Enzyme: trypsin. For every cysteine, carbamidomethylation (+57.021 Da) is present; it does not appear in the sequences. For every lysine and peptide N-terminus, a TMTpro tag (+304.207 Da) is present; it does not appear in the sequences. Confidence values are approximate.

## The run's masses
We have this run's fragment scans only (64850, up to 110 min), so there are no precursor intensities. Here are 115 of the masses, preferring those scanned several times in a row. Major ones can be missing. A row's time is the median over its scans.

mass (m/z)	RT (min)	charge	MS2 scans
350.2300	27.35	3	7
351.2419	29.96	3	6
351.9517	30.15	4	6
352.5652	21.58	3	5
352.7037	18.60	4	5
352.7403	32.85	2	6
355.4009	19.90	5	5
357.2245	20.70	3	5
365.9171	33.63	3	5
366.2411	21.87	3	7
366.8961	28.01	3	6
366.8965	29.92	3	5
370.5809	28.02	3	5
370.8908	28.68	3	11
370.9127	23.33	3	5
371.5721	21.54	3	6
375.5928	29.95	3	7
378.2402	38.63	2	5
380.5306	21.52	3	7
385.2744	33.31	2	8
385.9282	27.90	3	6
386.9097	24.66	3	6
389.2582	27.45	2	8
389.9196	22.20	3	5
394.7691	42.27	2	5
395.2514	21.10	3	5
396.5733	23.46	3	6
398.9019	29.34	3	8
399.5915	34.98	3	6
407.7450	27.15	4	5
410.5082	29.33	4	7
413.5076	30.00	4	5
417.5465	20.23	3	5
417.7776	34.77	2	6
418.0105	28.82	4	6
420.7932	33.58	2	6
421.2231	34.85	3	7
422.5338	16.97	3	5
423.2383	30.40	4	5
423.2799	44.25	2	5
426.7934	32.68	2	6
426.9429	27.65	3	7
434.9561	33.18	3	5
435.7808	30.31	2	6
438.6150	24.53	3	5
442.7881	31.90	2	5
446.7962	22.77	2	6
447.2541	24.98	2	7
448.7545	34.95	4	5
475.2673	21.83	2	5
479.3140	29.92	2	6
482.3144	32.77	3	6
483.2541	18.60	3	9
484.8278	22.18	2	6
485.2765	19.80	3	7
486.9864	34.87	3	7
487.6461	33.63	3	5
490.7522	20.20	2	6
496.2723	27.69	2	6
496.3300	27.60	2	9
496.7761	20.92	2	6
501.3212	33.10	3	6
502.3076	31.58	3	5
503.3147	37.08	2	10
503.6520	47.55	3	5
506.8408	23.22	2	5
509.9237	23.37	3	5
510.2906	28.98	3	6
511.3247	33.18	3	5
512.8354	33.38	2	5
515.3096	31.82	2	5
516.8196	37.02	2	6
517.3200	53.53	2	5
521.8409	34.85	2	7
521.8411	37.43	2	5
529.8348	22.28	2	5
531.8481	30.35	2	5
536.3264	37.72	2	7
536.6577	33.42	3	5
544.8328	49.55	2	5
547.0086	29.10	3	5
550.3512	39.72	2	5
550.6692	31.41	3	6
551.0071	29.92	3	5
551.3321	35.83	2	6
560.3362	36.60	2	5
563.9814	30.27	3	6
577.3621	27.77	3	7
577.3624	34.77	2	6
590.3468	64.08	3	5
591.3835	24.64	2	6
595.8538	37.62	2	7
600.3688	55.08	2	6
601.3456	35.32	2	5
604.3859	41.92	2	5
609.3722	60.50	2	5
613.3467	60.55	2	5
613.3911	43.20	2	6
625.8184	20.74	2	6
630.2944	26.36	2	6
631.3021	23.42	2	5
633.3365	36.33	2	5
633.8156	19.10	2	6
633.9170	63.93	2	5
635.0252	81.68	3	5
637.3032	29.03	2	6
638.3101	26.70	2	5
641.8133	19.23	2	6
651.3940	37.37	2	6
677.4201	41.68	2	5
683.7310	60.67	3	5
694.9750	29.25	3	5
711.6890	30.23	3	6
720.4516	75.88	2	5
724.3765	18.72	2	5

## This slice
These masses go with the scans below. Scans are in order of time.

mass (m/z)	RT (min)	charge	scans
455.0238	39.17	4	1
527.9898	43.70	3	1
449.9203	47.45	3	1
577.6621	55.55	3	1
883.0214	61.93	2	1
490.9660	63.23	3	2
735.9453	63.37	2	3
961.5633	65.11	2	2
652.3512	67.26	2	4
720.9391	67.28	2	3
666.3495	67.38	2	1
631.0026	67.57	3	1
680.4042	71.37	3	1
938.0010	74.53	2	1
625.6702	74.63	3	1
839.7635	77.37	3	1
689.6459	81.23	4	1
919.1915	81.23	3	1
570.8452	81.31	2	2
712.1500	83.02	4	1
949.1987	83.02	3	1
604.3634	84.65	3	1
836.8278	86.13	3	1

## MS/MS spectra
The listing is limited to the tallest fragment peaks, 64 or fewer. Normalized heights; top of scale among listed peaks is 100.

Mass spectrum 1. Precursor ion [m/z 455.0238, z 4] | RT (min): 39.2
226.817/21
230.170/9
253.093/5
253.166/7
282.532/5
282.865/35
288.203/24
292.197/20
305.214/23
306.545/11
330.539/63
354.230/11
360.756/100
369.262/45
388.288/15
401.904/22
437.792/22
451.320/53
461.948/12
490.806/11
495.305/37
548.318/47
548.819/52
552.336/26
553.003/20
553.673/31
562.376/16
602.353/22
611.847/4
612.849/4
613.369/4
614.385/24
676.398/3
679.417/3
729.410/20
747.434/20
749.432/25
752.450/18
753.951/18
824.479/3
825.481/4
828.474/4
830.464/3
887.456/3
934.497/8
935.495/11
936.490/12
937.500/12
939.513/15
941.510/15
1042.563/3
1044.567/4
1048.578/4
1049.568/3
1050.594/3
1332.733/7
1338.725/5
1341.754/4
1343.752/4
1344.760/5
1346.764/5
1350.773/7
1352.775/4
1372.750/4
Possible peptides: {"KHDVDYK": "almost certain, 99%"}
Labelled peaks: 292.197 (b2+++) | 305.214 (tag ion) | 330.539 (b3+++) | 369.262 (b1++) | 401.904 (b5+++) | 437.792 (b2++) | 451.320 (y1) | 495.305 (b3++) | 602.353 (b5++) | 614.385 (y2) | 729.410 (y3) | 828.474 (y4)

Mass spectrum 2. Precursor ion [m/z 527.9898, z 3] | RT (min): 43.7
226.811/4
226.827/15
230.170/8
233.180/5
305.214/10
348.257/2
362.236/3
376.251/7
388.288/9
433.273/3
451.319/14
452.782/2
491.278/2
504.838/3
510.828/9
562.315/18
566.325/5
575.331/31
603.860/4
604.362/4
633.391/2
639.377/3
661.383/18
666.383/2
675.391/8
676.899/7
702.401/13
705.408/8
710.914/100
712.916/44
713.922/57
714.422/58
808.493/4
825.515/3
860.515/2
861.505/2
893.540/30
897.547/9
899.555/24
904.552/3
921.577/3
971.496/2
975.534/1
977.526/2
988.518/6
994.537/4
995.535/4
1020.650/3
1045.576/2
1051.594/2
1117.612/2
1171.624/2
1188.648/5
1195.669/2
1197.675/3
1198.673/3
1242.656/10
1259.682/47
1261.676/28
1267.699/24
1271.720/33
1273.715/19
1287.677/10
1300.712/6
Possible peptides: {"AGEVLSNRK": "highly likely, 90%"}
Labelled peaks: 305.214 (tag ion) | 348.257 (a1) | 376.251 (b1) | 433.273 (b2) | 451.319 (y1) | 452.782 (y5-NH3++) | 510.828 (y6++) | 562.315 (b3) | 566.325 (b8++) | 603.860 (y8++) | 604.362 (y8++ isotope) | 633.391 (a4) | 661.383 (b4) | 808.493 (y4) | 861.505 (b6) | 904.552 (y5-NH3) | 921.577 (y5) | 975.534 (b7) | 1020.650 (y6)

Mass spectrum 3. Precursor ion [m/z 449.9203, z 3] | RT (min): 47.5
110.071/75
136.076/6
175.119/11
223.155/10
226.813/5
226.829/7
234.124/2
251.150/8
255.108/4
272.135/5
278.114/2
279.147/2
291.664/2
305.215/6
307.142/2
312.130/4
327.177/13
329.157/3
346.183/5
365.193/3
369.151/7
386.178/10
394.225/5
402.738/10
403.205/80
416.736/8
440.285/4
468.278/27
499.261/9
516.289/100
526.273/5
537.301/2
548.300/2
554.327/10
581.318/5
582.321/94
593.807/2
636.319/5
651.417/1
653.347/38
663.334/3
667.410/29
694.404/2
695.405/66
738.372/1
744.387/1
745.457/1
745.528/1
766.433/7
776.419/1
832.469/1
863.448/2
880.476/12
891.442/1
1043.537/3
Possible peptides: {"YNLHLGGNR": "almost certain, 99%"}
Labelled peaks: 110.071 (Imm-H) | 136.076 (Imm-Y) | 175.119 (y1) | 223.155 (int. LH-CO) | 251.150 (int. LH) | 272.135 (y2-NH3) | 305.215 (tag ion) | 327.177 (y6++) | 329.157 (y3-NH3) | 346.183 (y3) | 365.193 (int. NLH) | 386.178 (y4-NH3) | 403.205 (y4) | 416.736 (b4++) | 440.285 (a1) | 468.278 (b1) | 499.261 (y5-NH3) | 516.289 (y5) | 554.327 (a2) | 582.321 (b2) | 636.319 (y6-NH3) | 653.347 (y6) | 667.410 (a3) | 695.405 (b3) | 766.433 (y7) | 832.469 (b4) | 863.448 (y8-NH3) | 880.476 (y8)

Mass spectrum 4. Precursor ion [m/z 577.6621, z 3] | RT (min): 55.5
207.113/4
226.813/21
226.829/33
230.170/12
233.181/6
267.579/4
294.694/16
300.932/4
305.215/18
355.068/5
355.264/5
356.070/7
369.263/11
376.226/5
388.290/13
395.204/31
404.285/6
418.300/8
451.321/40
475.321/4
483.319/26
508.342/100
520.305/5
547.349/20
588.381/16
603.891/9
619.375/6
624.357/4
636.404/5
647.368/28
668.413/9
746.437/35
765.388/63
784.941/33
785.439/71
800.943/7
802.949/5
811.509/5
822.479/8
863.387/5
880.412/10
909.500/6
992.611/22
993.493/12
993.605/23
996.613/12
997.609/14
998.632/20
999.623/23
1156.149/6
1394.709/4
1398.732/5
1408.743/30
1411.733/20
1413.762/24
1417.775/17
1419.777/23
Possible peptides: {"DGGLVYAYHK": "almost certain, 99%"}
Labelled peaks: 294.694 (y2++) | 305.215 (tag ion) | 376.226 (y3++) | 451.321 (y1) | 588.381 (y2) | 619.375 (a4) | 647.368 (b4) | 746.437 (b5) | 822.479 (y4) | 909.500 (b6)

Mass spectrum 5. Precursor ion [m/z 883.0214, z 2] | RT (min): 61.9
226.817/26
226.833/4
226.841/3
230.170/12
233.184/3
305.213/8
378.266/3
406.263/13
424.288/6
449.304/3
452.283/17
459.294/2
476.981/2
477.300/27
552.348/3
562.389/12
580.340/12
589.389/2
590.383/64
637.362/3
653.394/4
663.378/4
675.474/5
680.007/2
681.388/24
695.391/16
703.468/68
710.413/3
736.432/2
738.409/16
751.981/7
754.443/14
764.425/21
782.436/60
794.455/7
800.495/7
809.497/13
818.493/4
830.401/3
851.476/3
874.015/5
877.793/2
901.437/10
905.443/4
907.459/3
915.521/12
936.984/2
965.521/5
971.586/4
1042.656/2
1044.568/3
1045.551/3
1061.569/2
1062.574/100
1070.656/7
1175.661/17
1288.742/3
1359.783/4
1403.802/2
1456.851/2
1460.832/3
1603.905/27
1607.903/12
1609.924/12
Possible peptides: {"TAIIPGNVKDE": "almost certain, 99%"}
Labelled peaks: 305.213 (tag ion) | 378.266 (a1) | 406.263 (b1) | 449.304 (a2) | 459.294 (b2-H2O) | 477.300 (b2) | 562.389 (a3) | 590.383 (b3) | 675.474 (a4) | 695.391 (y3) | 703.468 (b4) | 751.981 (b9++) | 794.455 (y4) | 800.495 (b10-H2O++) | 809.497 (b10++) | 874.015 (prec-H2O++) | 915.521 (int. PGNVKD) | 965.521 (y6) | 971.586 (b7) | 1042.656 (a8) | 1044.568 (y7-H2O) | 1045.551 (y7-NH3) | 1062.574 (y7) | 1070.656 (b8) | 1175.661 (y8) | 1288.742 (y9) | 1359.783 (y10)

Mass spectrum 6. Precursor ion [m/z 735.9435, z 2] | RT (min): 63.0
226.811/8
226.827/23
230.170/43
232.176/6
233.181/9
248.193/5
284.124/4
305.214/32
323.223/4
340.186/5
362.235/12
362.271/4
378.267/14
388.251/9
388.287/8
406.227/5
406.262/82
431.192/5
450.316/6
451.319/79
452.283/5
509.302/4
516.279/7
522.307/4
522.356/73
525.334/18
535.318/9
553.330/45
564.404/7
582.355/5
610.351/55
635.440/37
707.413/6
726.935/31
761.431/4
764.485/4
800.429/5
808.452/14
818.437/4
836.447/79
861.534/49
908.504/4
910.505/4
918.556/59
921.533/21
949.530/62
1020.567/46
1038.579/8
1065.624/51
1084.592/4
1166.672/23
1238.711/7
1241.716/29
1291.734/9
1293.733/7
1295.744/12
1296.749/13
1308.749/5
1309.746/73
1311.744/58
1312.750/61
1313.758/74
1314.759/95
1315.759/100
Possible peptides: {"TFGPEIAK": "almost certain, 99%"}
Labelled peaks: 284.124 (int. GPE) | 305.214 (tag ion) | 340.186 (int. PEI) | 378.267 (a1) | 406.262 (b1) | 431.192 (int. FGPE) | 451.319 (y1) | 522.356 (y2) | 525.334 (a2) | 535.318 (b2-H2O) | 553.330 (b2) | 582.355 (a3) | 610.351 (b3) | 635.440 (y3) | 726.935 (prec-H2O++) | 764.485 (y4) | 808.452 (a5) | 818.437 (b5-H2O) | 836.447 (b5) | 861.534 (y5) | 918.556 (y6) | 921.533 (a6) | 949.530 (b6) | 1020.567 (b7) | 1065.624 (y7)

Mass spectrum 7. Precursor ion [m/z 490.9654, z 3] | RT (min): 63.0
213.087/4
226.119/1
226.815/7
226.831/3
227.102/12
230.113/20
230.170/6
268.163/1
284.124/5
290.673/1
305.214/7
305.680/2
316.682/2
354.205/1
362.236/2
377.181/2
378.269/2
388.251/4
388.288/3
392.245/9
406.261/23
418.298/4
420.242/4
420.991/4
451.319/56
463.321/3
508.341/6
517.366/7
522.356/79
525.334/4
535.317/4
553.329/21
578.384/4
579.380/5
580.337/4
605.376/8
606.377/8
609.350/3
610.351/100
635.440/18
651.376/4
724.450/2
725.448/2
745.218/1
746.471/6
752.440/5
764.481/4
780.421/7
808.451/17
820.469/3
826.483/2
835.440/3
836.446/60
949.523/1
The same neutral mass as scan 6, in a different charge state and at about the same time. Shared peaks include that scan's b2, b3, b5, b6, y1, y2, y3 and y4.
Possible peptides: {"TFGPEIAK": "almost certain, 99%"}
Labelled peaks: 227.102 (int. PE) | 284.124 (int. GPE) | 305.214 (tag ion) | 378.269 (a1) | 406.261 (b1) | 451.319 (y1) | 522.356 (y2) | 525.334 (a2) | 535.317 (b2-H2O) | 553.329 (b2) | 610.351 (b3) | 635.440 (y3) | 746.471 (y4-H2O) | 764.481 (y4) | 808.451 (a5) | 836.446 (b5) | 949.523 (b6)

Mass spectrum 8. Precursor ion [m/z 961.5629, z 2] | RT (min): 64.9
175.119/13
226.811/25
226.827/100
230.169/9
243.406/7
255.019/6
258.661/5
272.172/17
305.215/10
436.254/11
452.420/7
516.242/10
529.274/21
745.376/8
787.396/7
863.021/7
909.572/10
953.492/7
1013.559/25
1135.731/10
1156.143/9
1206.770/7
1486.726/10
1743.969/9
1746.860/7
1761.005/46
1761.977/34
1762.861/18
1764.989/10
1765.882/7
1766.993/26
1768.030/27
Possible peptides: {"GKDLLALSPEDR": "highly likely, 90%"}
Labelled peaks: 175.119 (y1) | 305.215 (tag ion) | 516.242 (y4) | 787.396 (y7) | 909.572 (b3) | 1013.559 (y9) | 1135.731 (b5) | 1206.770 (b6)

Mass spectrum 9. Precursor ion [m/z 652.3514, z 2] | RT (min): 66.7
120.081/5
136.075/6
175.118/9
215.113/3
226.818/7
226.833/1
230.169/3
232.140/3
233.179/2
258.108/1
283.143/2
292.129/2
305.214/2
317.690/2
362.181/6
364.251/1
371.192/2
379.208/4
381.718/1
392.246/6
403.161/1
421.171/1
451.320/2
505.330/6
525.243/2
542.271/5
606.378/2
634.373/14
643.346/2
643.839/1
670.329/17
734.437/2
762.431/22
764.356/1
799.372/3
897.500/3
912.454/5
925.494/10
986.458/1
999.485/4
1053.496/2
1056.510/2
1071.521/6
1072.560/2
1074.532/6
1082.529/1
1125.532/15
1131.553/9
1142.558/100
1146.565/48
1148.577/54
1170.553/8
Possible peptides: {"SLEQYFGR": "almost certain, 99%"}
Labelled peaks: 120.081 (Imm-F) | 136.075 (Imm-Y) | 175.118 (y1) | 215.113 (y2-NH3) | 232.140 (y2) | 305.214 (tag ion) | 362.181 (y3-NH3) | 364.251 (a1) | 371.192 (int. LEQ) | 379.208 (y3) | 392.246 (b1) | 403.161 (int. EQY-H2O) | 421.171 (int. EQY) | 505.330 (b2) | 525.243 (y4-NH3) | 542.271 (y4) | 606.378 (a3) | 634.373 (b3) | 643.346 (prec-H2O++) | 643.839 (prec-NH3++) | 670.329 (y5) | 734.437 (a4) | 762.431 (b4) | 799.372 (y6) | 897.500 (a5) | 912.454 (y7) | 925.494 (b5) | 1072.560 (b6)

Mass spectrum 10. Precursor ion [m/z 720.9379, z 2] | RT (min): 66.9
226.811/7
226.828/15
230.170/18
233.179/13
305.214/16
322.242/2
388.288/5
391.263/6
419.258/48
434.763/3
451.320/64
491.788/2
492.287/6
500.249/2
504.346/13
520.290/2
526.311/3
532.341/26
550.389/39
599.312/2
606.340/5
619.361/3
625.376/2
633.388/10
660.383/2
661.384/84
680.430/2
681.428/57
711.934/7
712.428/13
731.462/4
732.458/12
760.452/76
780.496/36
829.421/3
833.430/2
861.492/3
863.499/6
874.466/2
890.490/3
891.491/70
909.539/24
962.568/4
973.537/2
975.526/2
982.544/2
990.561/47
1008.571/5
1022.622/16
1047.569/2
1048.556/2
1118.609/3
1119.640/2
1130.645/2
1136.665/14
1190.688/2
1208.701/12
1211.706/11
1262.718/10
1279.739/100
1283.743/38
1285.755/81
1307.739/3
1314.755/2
Possible peptides: {"NLEVMVK": "almost certain, 99%"}
Labelled peaks: 305.214 (tag ion) | 391.263 (a1) | 419.258 (b1) | 451.320 (y1) | 504.346 (a2) | 532.341 (b2) | 550.389 (y2) | 633.388 (a3) | 661.384 (b3) | 681.428 (y3) | 711.934 (prec-H2O++) | 712.428 (prec-NH3++) | 732.458 (a4) | 760.452 (b4) | 780.496 (y4) | 863.499 (a5) | 874.466 (b5-NH3) | 891.491 (b5) | 909.539 (y5) | 962.568 (a6) | 973.537 (b6-NH3) | 990.561 (b6) | 1022.622 (y6)

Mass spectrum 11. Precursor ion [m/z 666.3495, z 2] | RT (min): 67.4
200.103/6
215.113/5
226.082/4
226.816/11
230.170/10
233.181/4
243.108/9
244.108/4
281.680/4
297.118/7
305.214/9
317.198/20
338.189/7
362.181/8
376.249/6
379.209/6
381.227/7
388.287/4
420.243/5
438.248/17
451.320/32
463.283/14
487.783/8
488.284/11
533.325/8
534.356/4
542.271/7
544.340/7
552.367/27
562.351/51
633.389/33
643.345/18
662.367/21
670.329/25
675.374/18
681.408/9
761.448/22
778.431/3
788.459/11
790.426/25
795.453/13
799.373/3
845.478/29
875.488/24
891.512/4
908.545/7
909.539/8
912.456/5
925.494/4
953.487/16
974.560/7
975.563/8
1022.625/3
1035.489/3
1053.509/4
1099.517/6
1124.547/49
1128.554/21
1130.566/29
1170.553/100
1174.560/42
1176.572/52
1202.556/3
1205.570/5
Possible peptides: {"S(fo)LEQYFGR": "about even, 40%"}
Labelled peaks: 215.113 (y2-NH3) | 305.214 (tag ion) | 362.181 (y3-NH3) | 379.209 (y3) | 420.243 (b1) | 533.325 (b2) | 542.271 (y4) | 662.367 (b3) | 670.329 (y5) | 790.426 (b4) | 799.373 (y6) | 912.456 (y7) | 925.494 (a5) | 953.487 (b5)

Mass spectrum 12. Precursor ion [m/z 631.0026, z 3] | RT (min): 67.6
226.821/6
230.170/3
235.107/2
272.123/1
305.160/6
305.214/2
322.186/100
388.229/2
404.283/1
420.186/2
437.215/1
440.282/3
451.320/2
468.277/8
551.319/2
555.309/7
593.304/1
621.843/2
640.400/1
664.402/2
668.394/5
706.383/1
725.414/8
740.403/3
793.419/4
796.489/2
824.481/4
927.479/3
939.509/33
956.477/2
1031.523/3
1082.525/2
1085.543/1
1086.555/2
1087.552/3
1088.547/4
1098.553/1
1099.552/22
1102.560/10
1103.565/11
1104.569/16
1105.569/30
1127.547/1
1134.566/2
Possible peptides: {"VM(ox)ILDSGDPNGPLSR": "highly likely, 90%"}
Labelled peaks: 305.214 (tag ion) | 404.283 (b1) | 551.319 (b2) | 664.402 (b3) | 740.403 (y7)
Likely interfering peptide: YSLGVDFR [z=2] - 322.186 (y2) | 437.215 (y3) | 555.309 (b2) | 593.304 (y5) | 668.394 (b3) | 725.414 (b4) | 793.419 (y7) | 824.481 (b5) | 939.509 (b6)

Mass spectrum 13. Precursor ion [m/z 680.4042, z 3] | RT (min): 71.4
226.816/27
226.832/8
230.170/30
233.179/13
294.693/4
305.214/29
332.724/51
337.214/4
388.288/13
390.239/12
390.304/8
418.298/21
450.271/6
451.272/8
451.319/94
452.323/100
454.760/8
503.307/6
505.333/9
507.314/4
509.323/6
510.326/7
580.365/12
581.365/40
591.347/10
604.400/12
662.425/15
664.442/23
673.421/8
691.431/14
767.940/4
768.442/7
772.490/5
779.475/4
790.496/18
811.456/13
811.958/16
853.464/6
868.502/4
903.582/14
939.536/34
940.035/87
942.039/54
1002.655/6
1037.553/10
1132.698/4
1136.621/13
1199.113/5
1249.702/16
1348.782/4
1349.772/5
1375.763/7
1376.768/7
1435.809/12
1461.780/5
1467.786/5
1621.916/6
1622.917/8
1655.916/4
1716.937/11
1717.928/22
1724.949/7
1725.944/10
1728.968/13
Possible peptides: {"LSVSVLVEEDGKR": "almost certain, 99%"}
Labelled peaks: 305.214 (tag ion) | 332.724 (y3++) | 390.239 (y4++) | 390.304 (a1) | 418.298 (b1) | 454.760 (y5++) | 505.333 (b2) | 604.400 (b3) | 664.442 (y3) | 673.421 (b4-H2O) | 691.431 (b4) | 767.940 (y11++) | 768.442 (y11++ isotope) | 772.490 (b5-H2O) | 779.475 (y4) | 790.496 (b5) | 811.456 (y12++) | 811.958 (y12++ isotope) | 903.582 (b6) | 1002.655 (b7) | 1037.553 (y6) | 1136.621 (y7) | 1249.702 (y8) | 1348.782 (y9) | 1375.763 (b10) | 1376.768 (b10 isotope) | 1435.809 (y10) | 1621.916 (y12) | 1622.917 (y12 isotope)

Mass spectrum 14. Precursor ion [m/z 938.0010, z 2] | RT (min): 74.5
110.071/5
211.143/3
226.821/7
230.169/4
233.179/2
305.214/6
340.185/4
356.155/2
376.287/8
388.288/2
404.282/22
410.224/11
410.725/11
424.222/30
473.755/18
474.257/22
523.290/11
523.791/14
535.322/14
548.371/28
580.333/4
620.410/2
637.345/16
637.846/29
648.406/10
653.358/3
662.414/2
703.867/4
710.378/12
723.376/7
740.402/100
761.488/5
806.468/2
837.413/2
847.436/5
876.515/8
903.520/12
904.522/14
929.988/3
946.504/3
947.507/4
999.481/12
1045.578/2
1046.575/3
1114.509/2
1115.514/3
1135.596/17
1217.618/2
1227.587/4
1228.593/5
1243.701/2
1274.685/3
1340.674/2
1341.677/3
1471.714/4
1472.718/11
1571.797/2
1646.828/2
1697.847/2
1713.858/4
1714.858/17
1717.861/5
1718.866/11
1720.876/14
Compared with scan 12, this peptide measures about 16.00 Da lighter. Recurring here: scan 12's b1 and y7. Shifted by that mass: that scan's b2 to 535.322, b3 to 648.406.
Possible peptides: {"VMILDSGDPNGPLSR": "highly likely, 90%"}
Labelled peaks: 305.214 (tag ion) | 376.287 (a1) | 404.282 (b1) | 535.322 (b2) | 620.410 (a3) | 648.406 (b3) | 723.376 (y7-NH3) | 740.402 (y7) | 761.488 (b4) | 837.413 (y8-H2O) | 876.515 (b5) | 999.481 (y10) | 1114.509 (y11) | 1115.514 (y11 isotope) | 1135.596 (b8) | 1227.587 (y12) | 1228.593 (y12 isotope) | 1340.674 (y13) | 1341.677 (y13 isotope) | 1471.714 (y14)
Likely interfering peptide: GQYGHVVIDMYPLEPGSNPK [z=3] - 548.371 (y2) | 653.358 (b3) | 662.414 (y3) | 710.378 (b4) | 806.468 (y5) | 847.436 (b5) | 903.520 (y6) | 946.504 (b6)

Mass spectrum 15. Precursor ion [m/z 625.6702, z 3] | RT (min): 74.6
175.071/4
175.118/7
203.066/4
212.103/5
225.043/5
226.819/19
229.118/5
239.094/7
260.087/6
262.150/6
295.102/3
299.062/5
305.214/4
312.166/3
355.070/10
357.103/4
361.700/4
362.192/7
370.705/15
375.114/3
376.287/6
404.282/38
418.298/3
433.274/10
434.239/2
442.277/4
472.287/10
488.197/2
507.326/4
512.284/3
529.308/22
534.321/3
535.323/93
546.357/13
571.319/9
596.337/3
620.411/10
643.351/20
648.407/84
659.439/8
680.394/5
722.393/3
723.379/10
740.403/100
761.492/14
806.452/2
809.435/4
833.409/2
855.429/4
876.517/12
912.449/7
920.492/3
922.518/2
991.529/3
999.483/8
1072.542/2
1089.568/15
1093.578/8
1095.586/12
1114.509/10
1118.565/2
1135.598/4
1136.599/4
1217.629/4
The same neutral mass as scan 14, at another charge and at about the same time. The peaks in common include scan 14's b2, b3, b4, b5, b8, y7, y10 and y11.
Possible peptides: {"VMILDSGDPNGPLSR": "almost certain, 99%"}
Labelled peaks: 175.071 (int. DS-CO) | 175.118 (y1) | 203.066 (int. DS) | 212.103 (int. PN) | 229.118 (int. LD) | 260.087 (int. DSG) | 262.150 (y2) | 305.214 (tag ion) | 361.700 (y7-H2O++) | 362.192 (y7-NH3++) | 370.705 (y7++) | 375.114 (int. DSGD) | 376.287 (a1) | 404.282 (b1) | 472.287 (y4) | 507.326 (a2) | 512.284 (y5-NH3) | 529.308 (y5) | 535.323 (b2) | 620.411 (a3) | 643.351 (y6) | 648.407 (b3) | 722.393 (y7-H2O) | 723.379 (y7-NH3) | 740.403 (y7) | 761.492 (b4) | 855.429 (y8) | 876.517 (b5) | 912.449 (y9) | 999.483 (y10) | 1114.509 (y11) | 1135.598 (b8) | 1136.599 (b8 isotope)
Likely interfering peptide: QILPEANSQIVGFR [z=3] - 546.357 (b2) | 659.439 (b3) | 806.452 (y7) | 920.492 (y8) | 991.529 (y9) | 1217.629 (y11)

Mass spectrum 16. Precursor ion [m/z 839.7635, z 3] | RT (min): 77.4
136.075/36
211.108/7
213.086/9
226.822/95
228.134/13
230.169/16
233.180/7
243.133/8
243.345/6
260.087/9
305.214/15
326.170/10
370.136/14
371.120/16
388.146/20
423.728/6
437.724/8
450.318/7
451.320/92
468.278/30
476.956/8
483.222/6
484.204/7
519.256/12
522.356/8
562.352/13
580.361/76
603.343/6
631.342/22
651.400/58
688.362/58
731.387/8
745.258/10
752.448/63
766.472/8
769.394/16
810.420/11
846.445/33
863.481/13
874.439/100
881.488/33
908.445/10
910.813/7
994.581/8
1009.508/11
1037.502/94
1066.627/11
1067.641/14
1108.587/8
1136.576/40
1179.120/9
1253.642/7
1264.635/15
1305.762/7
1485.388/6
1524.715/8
Possible peptides: {"YYGWYVQSGDLETAEK": "almost certain, 99%"}
Labelled peaks: 136.075 (Imm-Y) | 228.134 (int. VQ) | 243.133 (int. LE) | 260.087 (int. SGD) | 305.214 (tag ion) | 388.146 (int. QSGD) | 451.320 (y1) | 468.278 (b1) | 562.352 (y2-H2O) | 580.361 (y2) | 603.343 (a2) | 631.342 (b2) | 651.400 (y3) | 688.362 (b3) | 752.448 (y4) | 846.445 (a4) | 863.481 (y5-H2O) | 874.439 (b4) | 881.488 (y5) | 994.581 (y6) | 1009.508 (a5) | 1037.502 (b5) | 1136.576 (b6) | 1253.642 (y9) | 1264.635 (b7)

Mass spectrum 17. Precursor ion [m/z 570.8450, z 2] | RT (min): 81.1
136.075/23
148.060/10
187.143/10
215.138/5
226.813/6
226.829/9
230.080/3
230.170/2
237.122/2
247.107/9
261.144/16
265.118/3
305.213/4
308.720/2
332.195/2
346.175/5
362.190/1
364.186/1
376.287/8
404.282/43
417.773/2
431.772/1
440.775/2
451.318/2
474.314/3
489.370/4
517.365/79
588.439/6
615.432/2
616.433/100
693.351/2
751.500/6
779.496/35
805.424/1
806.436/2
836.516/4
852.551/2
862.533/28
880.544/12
Possible peptides: {"VIVYTLE": "almost certain, 99%"}
Labelled peaks: 136.075 (Imm-Y) | 148.060 (y1) | 187.143 (int. TL-CO) | 215.138 (int. TL) | 237.122 (int. YT-CO) | 247.107 (int. YT-H2O) | 261.144 (y2) | 265.118 (int. YT) | 305.213 (tag ion) | 346.175 (int. VYT-H2O) | 362.190 (y3) | 364.186 (int. VYT) | 376.287 (a1) | 404.282 (b1) | 489.370 (a2) | 517.365 (b2) | 588.439 (a3) | 616.433 (b3) | 751.500 (a4) | 779.496 (b4) | 852.551 (a5) | 862.533 (b5-H2O) | 880.544 (b5)

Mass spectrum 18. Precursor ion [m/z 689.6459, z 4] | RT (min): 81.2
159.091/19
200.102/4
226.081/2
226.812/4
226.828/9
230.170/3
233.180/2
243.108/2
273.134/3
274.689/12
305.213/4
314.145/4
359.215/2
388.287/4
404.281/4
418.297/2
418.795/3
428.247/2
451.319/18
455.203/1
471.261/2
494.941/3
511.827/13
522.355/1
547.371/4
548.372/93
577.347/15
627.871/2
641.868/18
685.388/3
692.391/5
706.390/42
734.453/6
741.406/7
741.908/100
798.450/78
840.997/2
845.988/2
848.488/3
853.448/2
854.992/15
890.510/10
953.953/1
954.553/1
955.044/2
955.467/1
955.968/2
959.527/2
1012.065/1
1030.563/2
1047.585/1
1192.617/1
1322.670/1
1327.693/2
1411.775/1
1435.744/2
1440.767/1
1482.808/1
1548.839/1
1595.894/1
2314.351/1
Possible peptides: {"VKGEMEEALIAQNWPK": "almost certain, 99%"}
Labelled peaks: 159.091 (Imm-W) | 200.102 (int. AQ) | 243.108 (int. QN) | 274.689 (y2++) | 305.213 (tag ion) | 314.145 (int. AQN) | 359.215 (y3-NH3++) | 404.281 (b1) | 418.795 (b2++) | 451.319 (y1) | 511.827 (b4++) | 548.372 (y2) | 577.347 (b5++) | 641.868 (b6++) | 685.388 (prec-NH3++++) | 706.390 (b7++) | 734.453 (y3) | 741.908 (b8++) | 798.450 (b9++) | 845.988 (b10-H2O++) | 848.488 (y4) | 854.992 (b10++) | 890.510 (b11++) | 959.527 (y5-NH3) | 1030.563 (y6-NH3) | 1047.585 (y6) | 1411.775 (b7) | 1482.808 (b8) | 1595.894 (b9)

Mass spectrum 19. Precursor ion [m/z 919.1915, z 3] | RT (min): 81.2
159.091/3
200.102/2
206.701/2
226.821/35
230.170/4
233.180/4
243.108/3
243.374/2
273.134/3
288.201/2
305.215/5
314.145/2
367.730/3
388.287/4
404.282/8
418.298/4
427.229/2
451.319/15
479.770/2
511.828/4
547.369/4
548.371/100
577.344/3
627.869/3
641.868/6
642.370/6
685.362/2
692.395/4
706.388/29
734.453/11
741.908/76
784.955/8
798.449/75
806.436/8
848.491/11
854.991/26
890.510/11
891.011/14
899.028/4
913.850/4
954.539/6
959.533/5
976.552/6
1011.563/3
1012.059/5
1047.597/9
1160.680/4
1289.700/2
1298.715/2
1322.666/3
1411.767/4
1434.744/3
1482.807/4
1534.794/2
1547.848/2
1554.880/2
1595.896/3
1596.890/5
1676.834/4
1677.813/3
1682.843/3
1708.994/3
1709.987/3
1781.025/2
The same neutral mass as scan 18, at another charge and at about the same time. The peaks in common include scan 18's b9++, b10++, b11++, y1, y2, y3, y4 and y6.
Possible peptides: {"VKGEMEEALIAQNWPK": "almost certain, 99%"}
Labelled peaks: 159.091 (Imm-W) | 200.102 (int. AQ) | 243.108 (int. QN) | 305.215 (tag ion) | 314.145 (int. AQN) | 367.730 (y3++) | 404.282 (b1) | 427.229 (int. IAQN) | 451.319 (y1) | 511.828 (b4++) | 548.371 (y2) | 577.344 (b5++) | 641.868 (b6++) | 642.370 (b6++ isotope) | 706.388 (b7++) | 734.453 (y3) | 741.908 (b8++) | 798.449 (b9++) | 848.491 (y4) | 854.991 (b10++) | 890.510 (b11++) | 891.011 (b11++ isotope) | 954.539 (b12++) | 959.533 (y5-NH3) | 976.552 (y5) | 1011.563 (b13++) | 1012.059 (b13++ isotope) | 1047.597 (y6) | 1160.680 (y7) | 1411.767 (b7) | 1482.807 (b8) | 1595.896 (b9) | 1596.890 (b9 isotope)

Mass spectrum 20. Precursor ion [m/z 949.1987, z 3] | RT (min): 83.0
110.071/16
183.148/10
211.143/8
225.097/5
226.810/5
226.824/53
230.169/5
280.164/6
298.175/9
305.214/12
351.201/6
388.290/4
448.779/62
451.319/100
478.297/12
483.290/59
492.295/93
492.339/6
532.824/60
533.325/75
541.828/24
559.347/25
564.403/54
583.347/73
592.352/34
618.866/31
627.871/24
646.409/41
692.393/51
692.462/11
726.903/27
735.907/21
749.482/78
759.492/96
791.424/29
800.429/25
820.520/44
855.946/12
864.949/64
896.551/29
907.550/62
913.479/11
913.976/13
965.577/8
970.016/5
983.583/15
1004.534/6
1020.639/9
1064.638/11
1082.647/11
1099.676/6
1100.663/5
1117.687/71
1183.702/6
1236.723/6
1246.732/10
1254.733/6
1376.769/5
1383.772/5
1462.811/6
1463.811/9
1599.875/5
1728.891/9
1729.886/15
Possible peptides: {"LDLLHSVTAESEEPLSAGQIK": "almost certain, 99%"}
Labelled peaks: 110.071 (Imm-H) | 183.148 (int. PL-CO) | 211.143 (int. PL) | 225.097 (int. HS) | 280.164 (int. PLS-H2O) | 298.175 (int. PLS) | 305.214 (tag ion) | 448.779 (b5++) | 451.319 (y1) | 483.290 (b6-H2O++) | 492.295 (b6++) | 532.824 (b7-H2O++) | 533.325 (b2) | 541.828 (b7++) | 559.347 (y8++) | 564.403 (y2) | 583.347 (b8-H2O++) | 592.352 (b8++) | 618.866 (b9-H2O++) | 627.871 (b9++) | 646.409 (b3) | 692.393 (b10++) | 692.462 (y3) | 726.903 (b11-H2O++) | 735.907 (b11++) | 749.482 (y4) | 759.492 (b4) | 791.424 (b12-H2O++) | 800.429 (b12++) | 820.520 (y5) | 855.946 (b13-H2O++) | 864.949 (b13++) | 896.551 (b5) | 907.550 (y6) | 913.479 (b14++) | 913.976 (b14++ isotope) | 965.577 (b6-H2O) | 970.016 (b15++) | 983.583 (b6) | 1004.534 (b16-H2O++) | 1020.639 (y7) | 1064.638 (b7-H2O) | 1082.647 (b7) | 1099.676 (y8-H2O) | 1100.663 (y8-NH3) | 1117.687 (y8) | 1183.702 (b8) | 1236.723 (b9-H2O) | 1246.732 (y9) | 1254.733 (b9) | 1383.772 (b10) | 1462.811 (y11) | 1463.811 (y11 isotope) | 1728.891 (b13) | 1729.886 (b13 isotope)

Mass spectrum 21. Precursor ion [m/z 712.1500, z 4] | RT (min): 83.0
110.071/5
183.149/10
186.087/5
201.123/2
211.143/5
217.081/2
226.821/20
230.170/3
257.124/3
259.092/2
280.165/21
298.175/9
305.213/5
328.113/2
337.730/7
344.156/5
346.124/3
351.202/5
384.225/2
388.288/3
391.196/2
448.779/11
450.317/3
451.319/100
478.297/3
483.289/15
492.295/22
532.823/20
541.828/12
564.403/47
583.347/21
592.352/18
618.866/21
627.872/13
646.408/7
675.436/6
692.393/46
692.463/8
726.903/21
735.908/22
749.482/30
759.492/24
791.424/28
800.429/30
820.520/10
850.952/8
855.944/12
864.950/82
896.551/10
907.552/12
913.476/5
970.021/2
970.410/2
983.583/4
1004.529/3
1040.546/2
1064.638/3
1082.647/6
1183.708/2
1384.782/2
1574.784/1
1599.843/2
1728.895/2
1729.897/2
The same neutral mass as scan 20, in a different charge state and at about the same time. Recurring here: scan 20's b14++, b15++, y1, y2, y3, y4, y5 and y6.
Possible peptides: {"LDLLHSVTAESEEPLSAGQIK": "almost certain, 99%"}
Labelled peaks: 110.071 (Imm-H) | 183.149 (int. PL-CO) | 186.087 (int. GQ) | 201.123 (int. VT) | 211.143 (int. PL) | 217.081 (int. ES) | 257.124 (int. AGQ) | 259.092 (int. EE) | 280.165 (int. PLS-H2O) | 298.175 (int. PLS) | 305.213 (tag ion) | 328.113 (int. ESE-H2O) | 344.156 (int. SAGQ) | 346.124 (int. ESE) | 448.779 (b5++) | 451.319 (y1) | 483.289 (b6-H2O++) | 492.295 (b6++) | 532.823 (b7-H2O++) | 541.828 (b7++) | 564.403 (y2) | 583.347 (b8-H2O++) | 592.352 (b8++) | 618.866 (b9-H2O++) | 627.872 (b9++) | 646.408 (b3) | 675.436 (y3-NH3) | 692.393 (b10++) | 692.463 (y3) | 726.903 (b11-H2O++) | 735.908 (b11++) | 749.482 (y4) | 759.492 (b4) | 791.424 (b12-H2O++) | 800.429 (b12++) | 820.520 (y5) | 855.944 (b13-H2O++) | 864.950 (b13++) | 896.551 (b5) | 907.552 (y6) | 913.476 (b14++) | 970.021 (b15++) | 983.583 (b6) | 1004.529 (b16-H2O++) | 1064.638 (b7-H2O) | 1082.647 (b7) | 1183.708 (b8) | 1599.843 (b12) | 1728.895 (b13) | 1729.897 (b13 isotope)

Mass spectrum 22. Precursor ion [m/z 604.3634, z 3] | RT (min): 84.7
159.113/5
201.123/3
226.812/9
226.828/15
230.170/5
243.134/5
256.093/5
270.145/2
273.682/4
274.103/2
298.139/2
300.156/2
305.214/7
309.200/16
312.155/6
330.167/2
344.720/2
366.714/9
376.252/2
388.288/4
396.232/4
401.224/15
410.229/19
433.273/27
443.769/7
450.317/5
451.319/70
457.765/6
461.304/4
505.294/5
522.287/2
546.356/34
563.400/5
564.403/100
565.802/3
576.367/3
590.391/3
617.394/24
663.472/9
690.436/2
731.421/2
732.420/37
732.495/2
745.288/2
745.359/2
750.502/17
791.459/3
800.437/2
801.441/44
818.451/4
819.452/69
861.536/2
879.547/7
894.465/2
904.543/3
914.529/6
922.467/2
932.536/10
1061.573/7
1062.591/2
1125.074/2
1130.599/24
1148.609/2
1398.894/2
Possible peptides: {"QLADSLESVLK": "almost certain, 99%"}
Labelled peaks: 201.123 (int. SL) | 243.134 (int. LE) | 256.093 (int. ADS-H2O) | 274.103 (int. ADS) | 300.156 (int. LAD) | 305.214 (tag ion) | 312.155 (int. SLE-H2O) | 330.167 (int. SLE) | 433.273 (b1) | 451.319 (y1) | 546.356 (b2) | 564.403 (y2) | 617.394 (b3) | 663.472 (y3) | 732.420 (b4) | 732.495 (y4-H2O) | 750.502 (y4) | 791.459 (a5) | 801.441 (b5-H2O) | 819.452 (b5) | 861.536 (y5-H2O) | 879.547 (y5) | 904.543 (a6) | 914.529 (b6-H2O) | 932.536 (b6) | 1061.573 (b7) | 1130.599 (b8-H2O) | 1148.609 (b8)

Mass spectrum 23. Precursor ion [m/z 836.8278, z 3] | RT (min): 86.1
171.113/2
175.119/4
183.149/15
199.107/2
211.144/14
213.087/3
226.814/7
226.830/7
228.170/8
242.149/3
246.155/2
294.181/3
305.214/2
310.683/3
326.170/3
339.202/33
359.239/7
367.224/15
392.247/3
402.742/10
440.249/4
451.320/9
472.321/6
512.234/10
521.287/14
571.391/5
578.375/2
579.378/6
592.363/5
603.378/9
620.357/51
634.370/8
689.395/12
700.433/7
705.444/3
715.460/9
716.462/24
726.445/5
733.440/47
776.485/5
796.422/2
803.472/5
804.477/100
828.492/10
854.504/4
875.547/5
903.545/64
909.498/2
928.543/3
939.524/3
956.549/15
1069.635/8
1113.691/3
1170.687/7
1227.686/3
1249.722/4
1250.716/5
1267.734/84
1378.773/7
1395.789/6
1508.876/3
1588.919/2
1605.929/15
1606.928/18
Possible peptides: {"SEVLAVPLQPTLQQEVILAR": "almost certain, 99%"}
Labelled peaks: 171.113 (int. AV) | 175.119 (y1) | 183.149 (int. PL-CO) | 199.107 (int. PT) | 211.144 (int. PL) | 242.149 (int. LQ) | 246.155 (y2) | 305.214 (tag ion) | 339.202 (int. PLQ) | 359.239 (y3) | 392.247 (b1) | 440.249 (int. LQPT) | 472.321 (y4) | 521.287 (b2) | 571.391 (y5) | 592.363 (a3) | 620.357 (b3) | 634.370 (y11++) | 689.395 (y12-H2O++) | 700.433 (y6) | 705.444 (a4) | 733.440 (b4) | 776.485 (a5) | 803.472 (y14++) | 804.477 (b5) | 828.492 (y7) | 875.547 (a6) | 903.545 (b6) | 939.524 (y8-NH3) | 956.549 (y8) | 1069.635 (y9) | 1113.691 (b8) | 1170.687 (y10) | 1249.722 (y11-H2O) | 1250.716 (y11-NH3) | 1267.734 (y11) | 1378.773 (y12-NH3) | 1395.789 (y12) | 1508.876 (y13) | 1605.929 (y14) | 1606.928 (y14 isotope)
Likely interfering peptide: QVAIPDIADLTSEQFQK [z=3] - 451.320 (y1) | 579.378 (y2) | 603.378 (b3) | 716.462 (b4) | 726.445 (y3) | 854.504 (y4) | 928.543 (b6) | 1227.686 (b9)

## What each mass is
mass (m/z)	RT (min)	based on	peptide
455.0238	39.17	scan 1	KHDVDYK
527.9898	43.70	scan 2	AGEVLSNRK
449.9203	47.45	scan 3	YNLHLGGNR
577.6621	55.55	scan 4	DGGLVYAYHK
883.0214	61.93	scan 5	TAIIPGNVKDE
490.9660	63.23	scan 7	TFGPEIAK
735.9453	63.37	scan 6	TFGPEIAK
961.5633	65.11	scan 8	GKDLLALSPEDR
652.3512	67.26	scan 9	SLEQYFGR
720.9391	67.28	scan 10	NLEVMVK
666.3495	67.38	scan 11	S(fo)LEQYFGR (only a guess)
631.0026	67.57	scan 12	VM(ox)ILDSGDPNGPLSR
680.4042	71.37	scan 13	LSVSVLVEEDGKR
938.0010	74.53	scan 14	VMILDSGDPNGPLSR
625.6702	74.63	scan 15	VMILDSGDPNGPLSR
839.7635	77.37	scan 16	YYGWYVQSGDLETAEK
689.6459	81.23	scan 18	VKGEMEEALIAQNWPK
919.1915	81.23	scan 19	VKGEMEEALIAQNWPK
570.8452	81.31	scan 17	VIVYTLE
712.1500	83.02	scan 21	LDLLHSVTAESEEPLSAGQIK
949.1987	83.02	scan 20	LDLLHSVTAESEEPLSAGQIK
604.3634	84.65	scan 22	QLADSLESVLK
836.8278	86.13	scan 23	SEVLAVPLQPTLQQEVILAR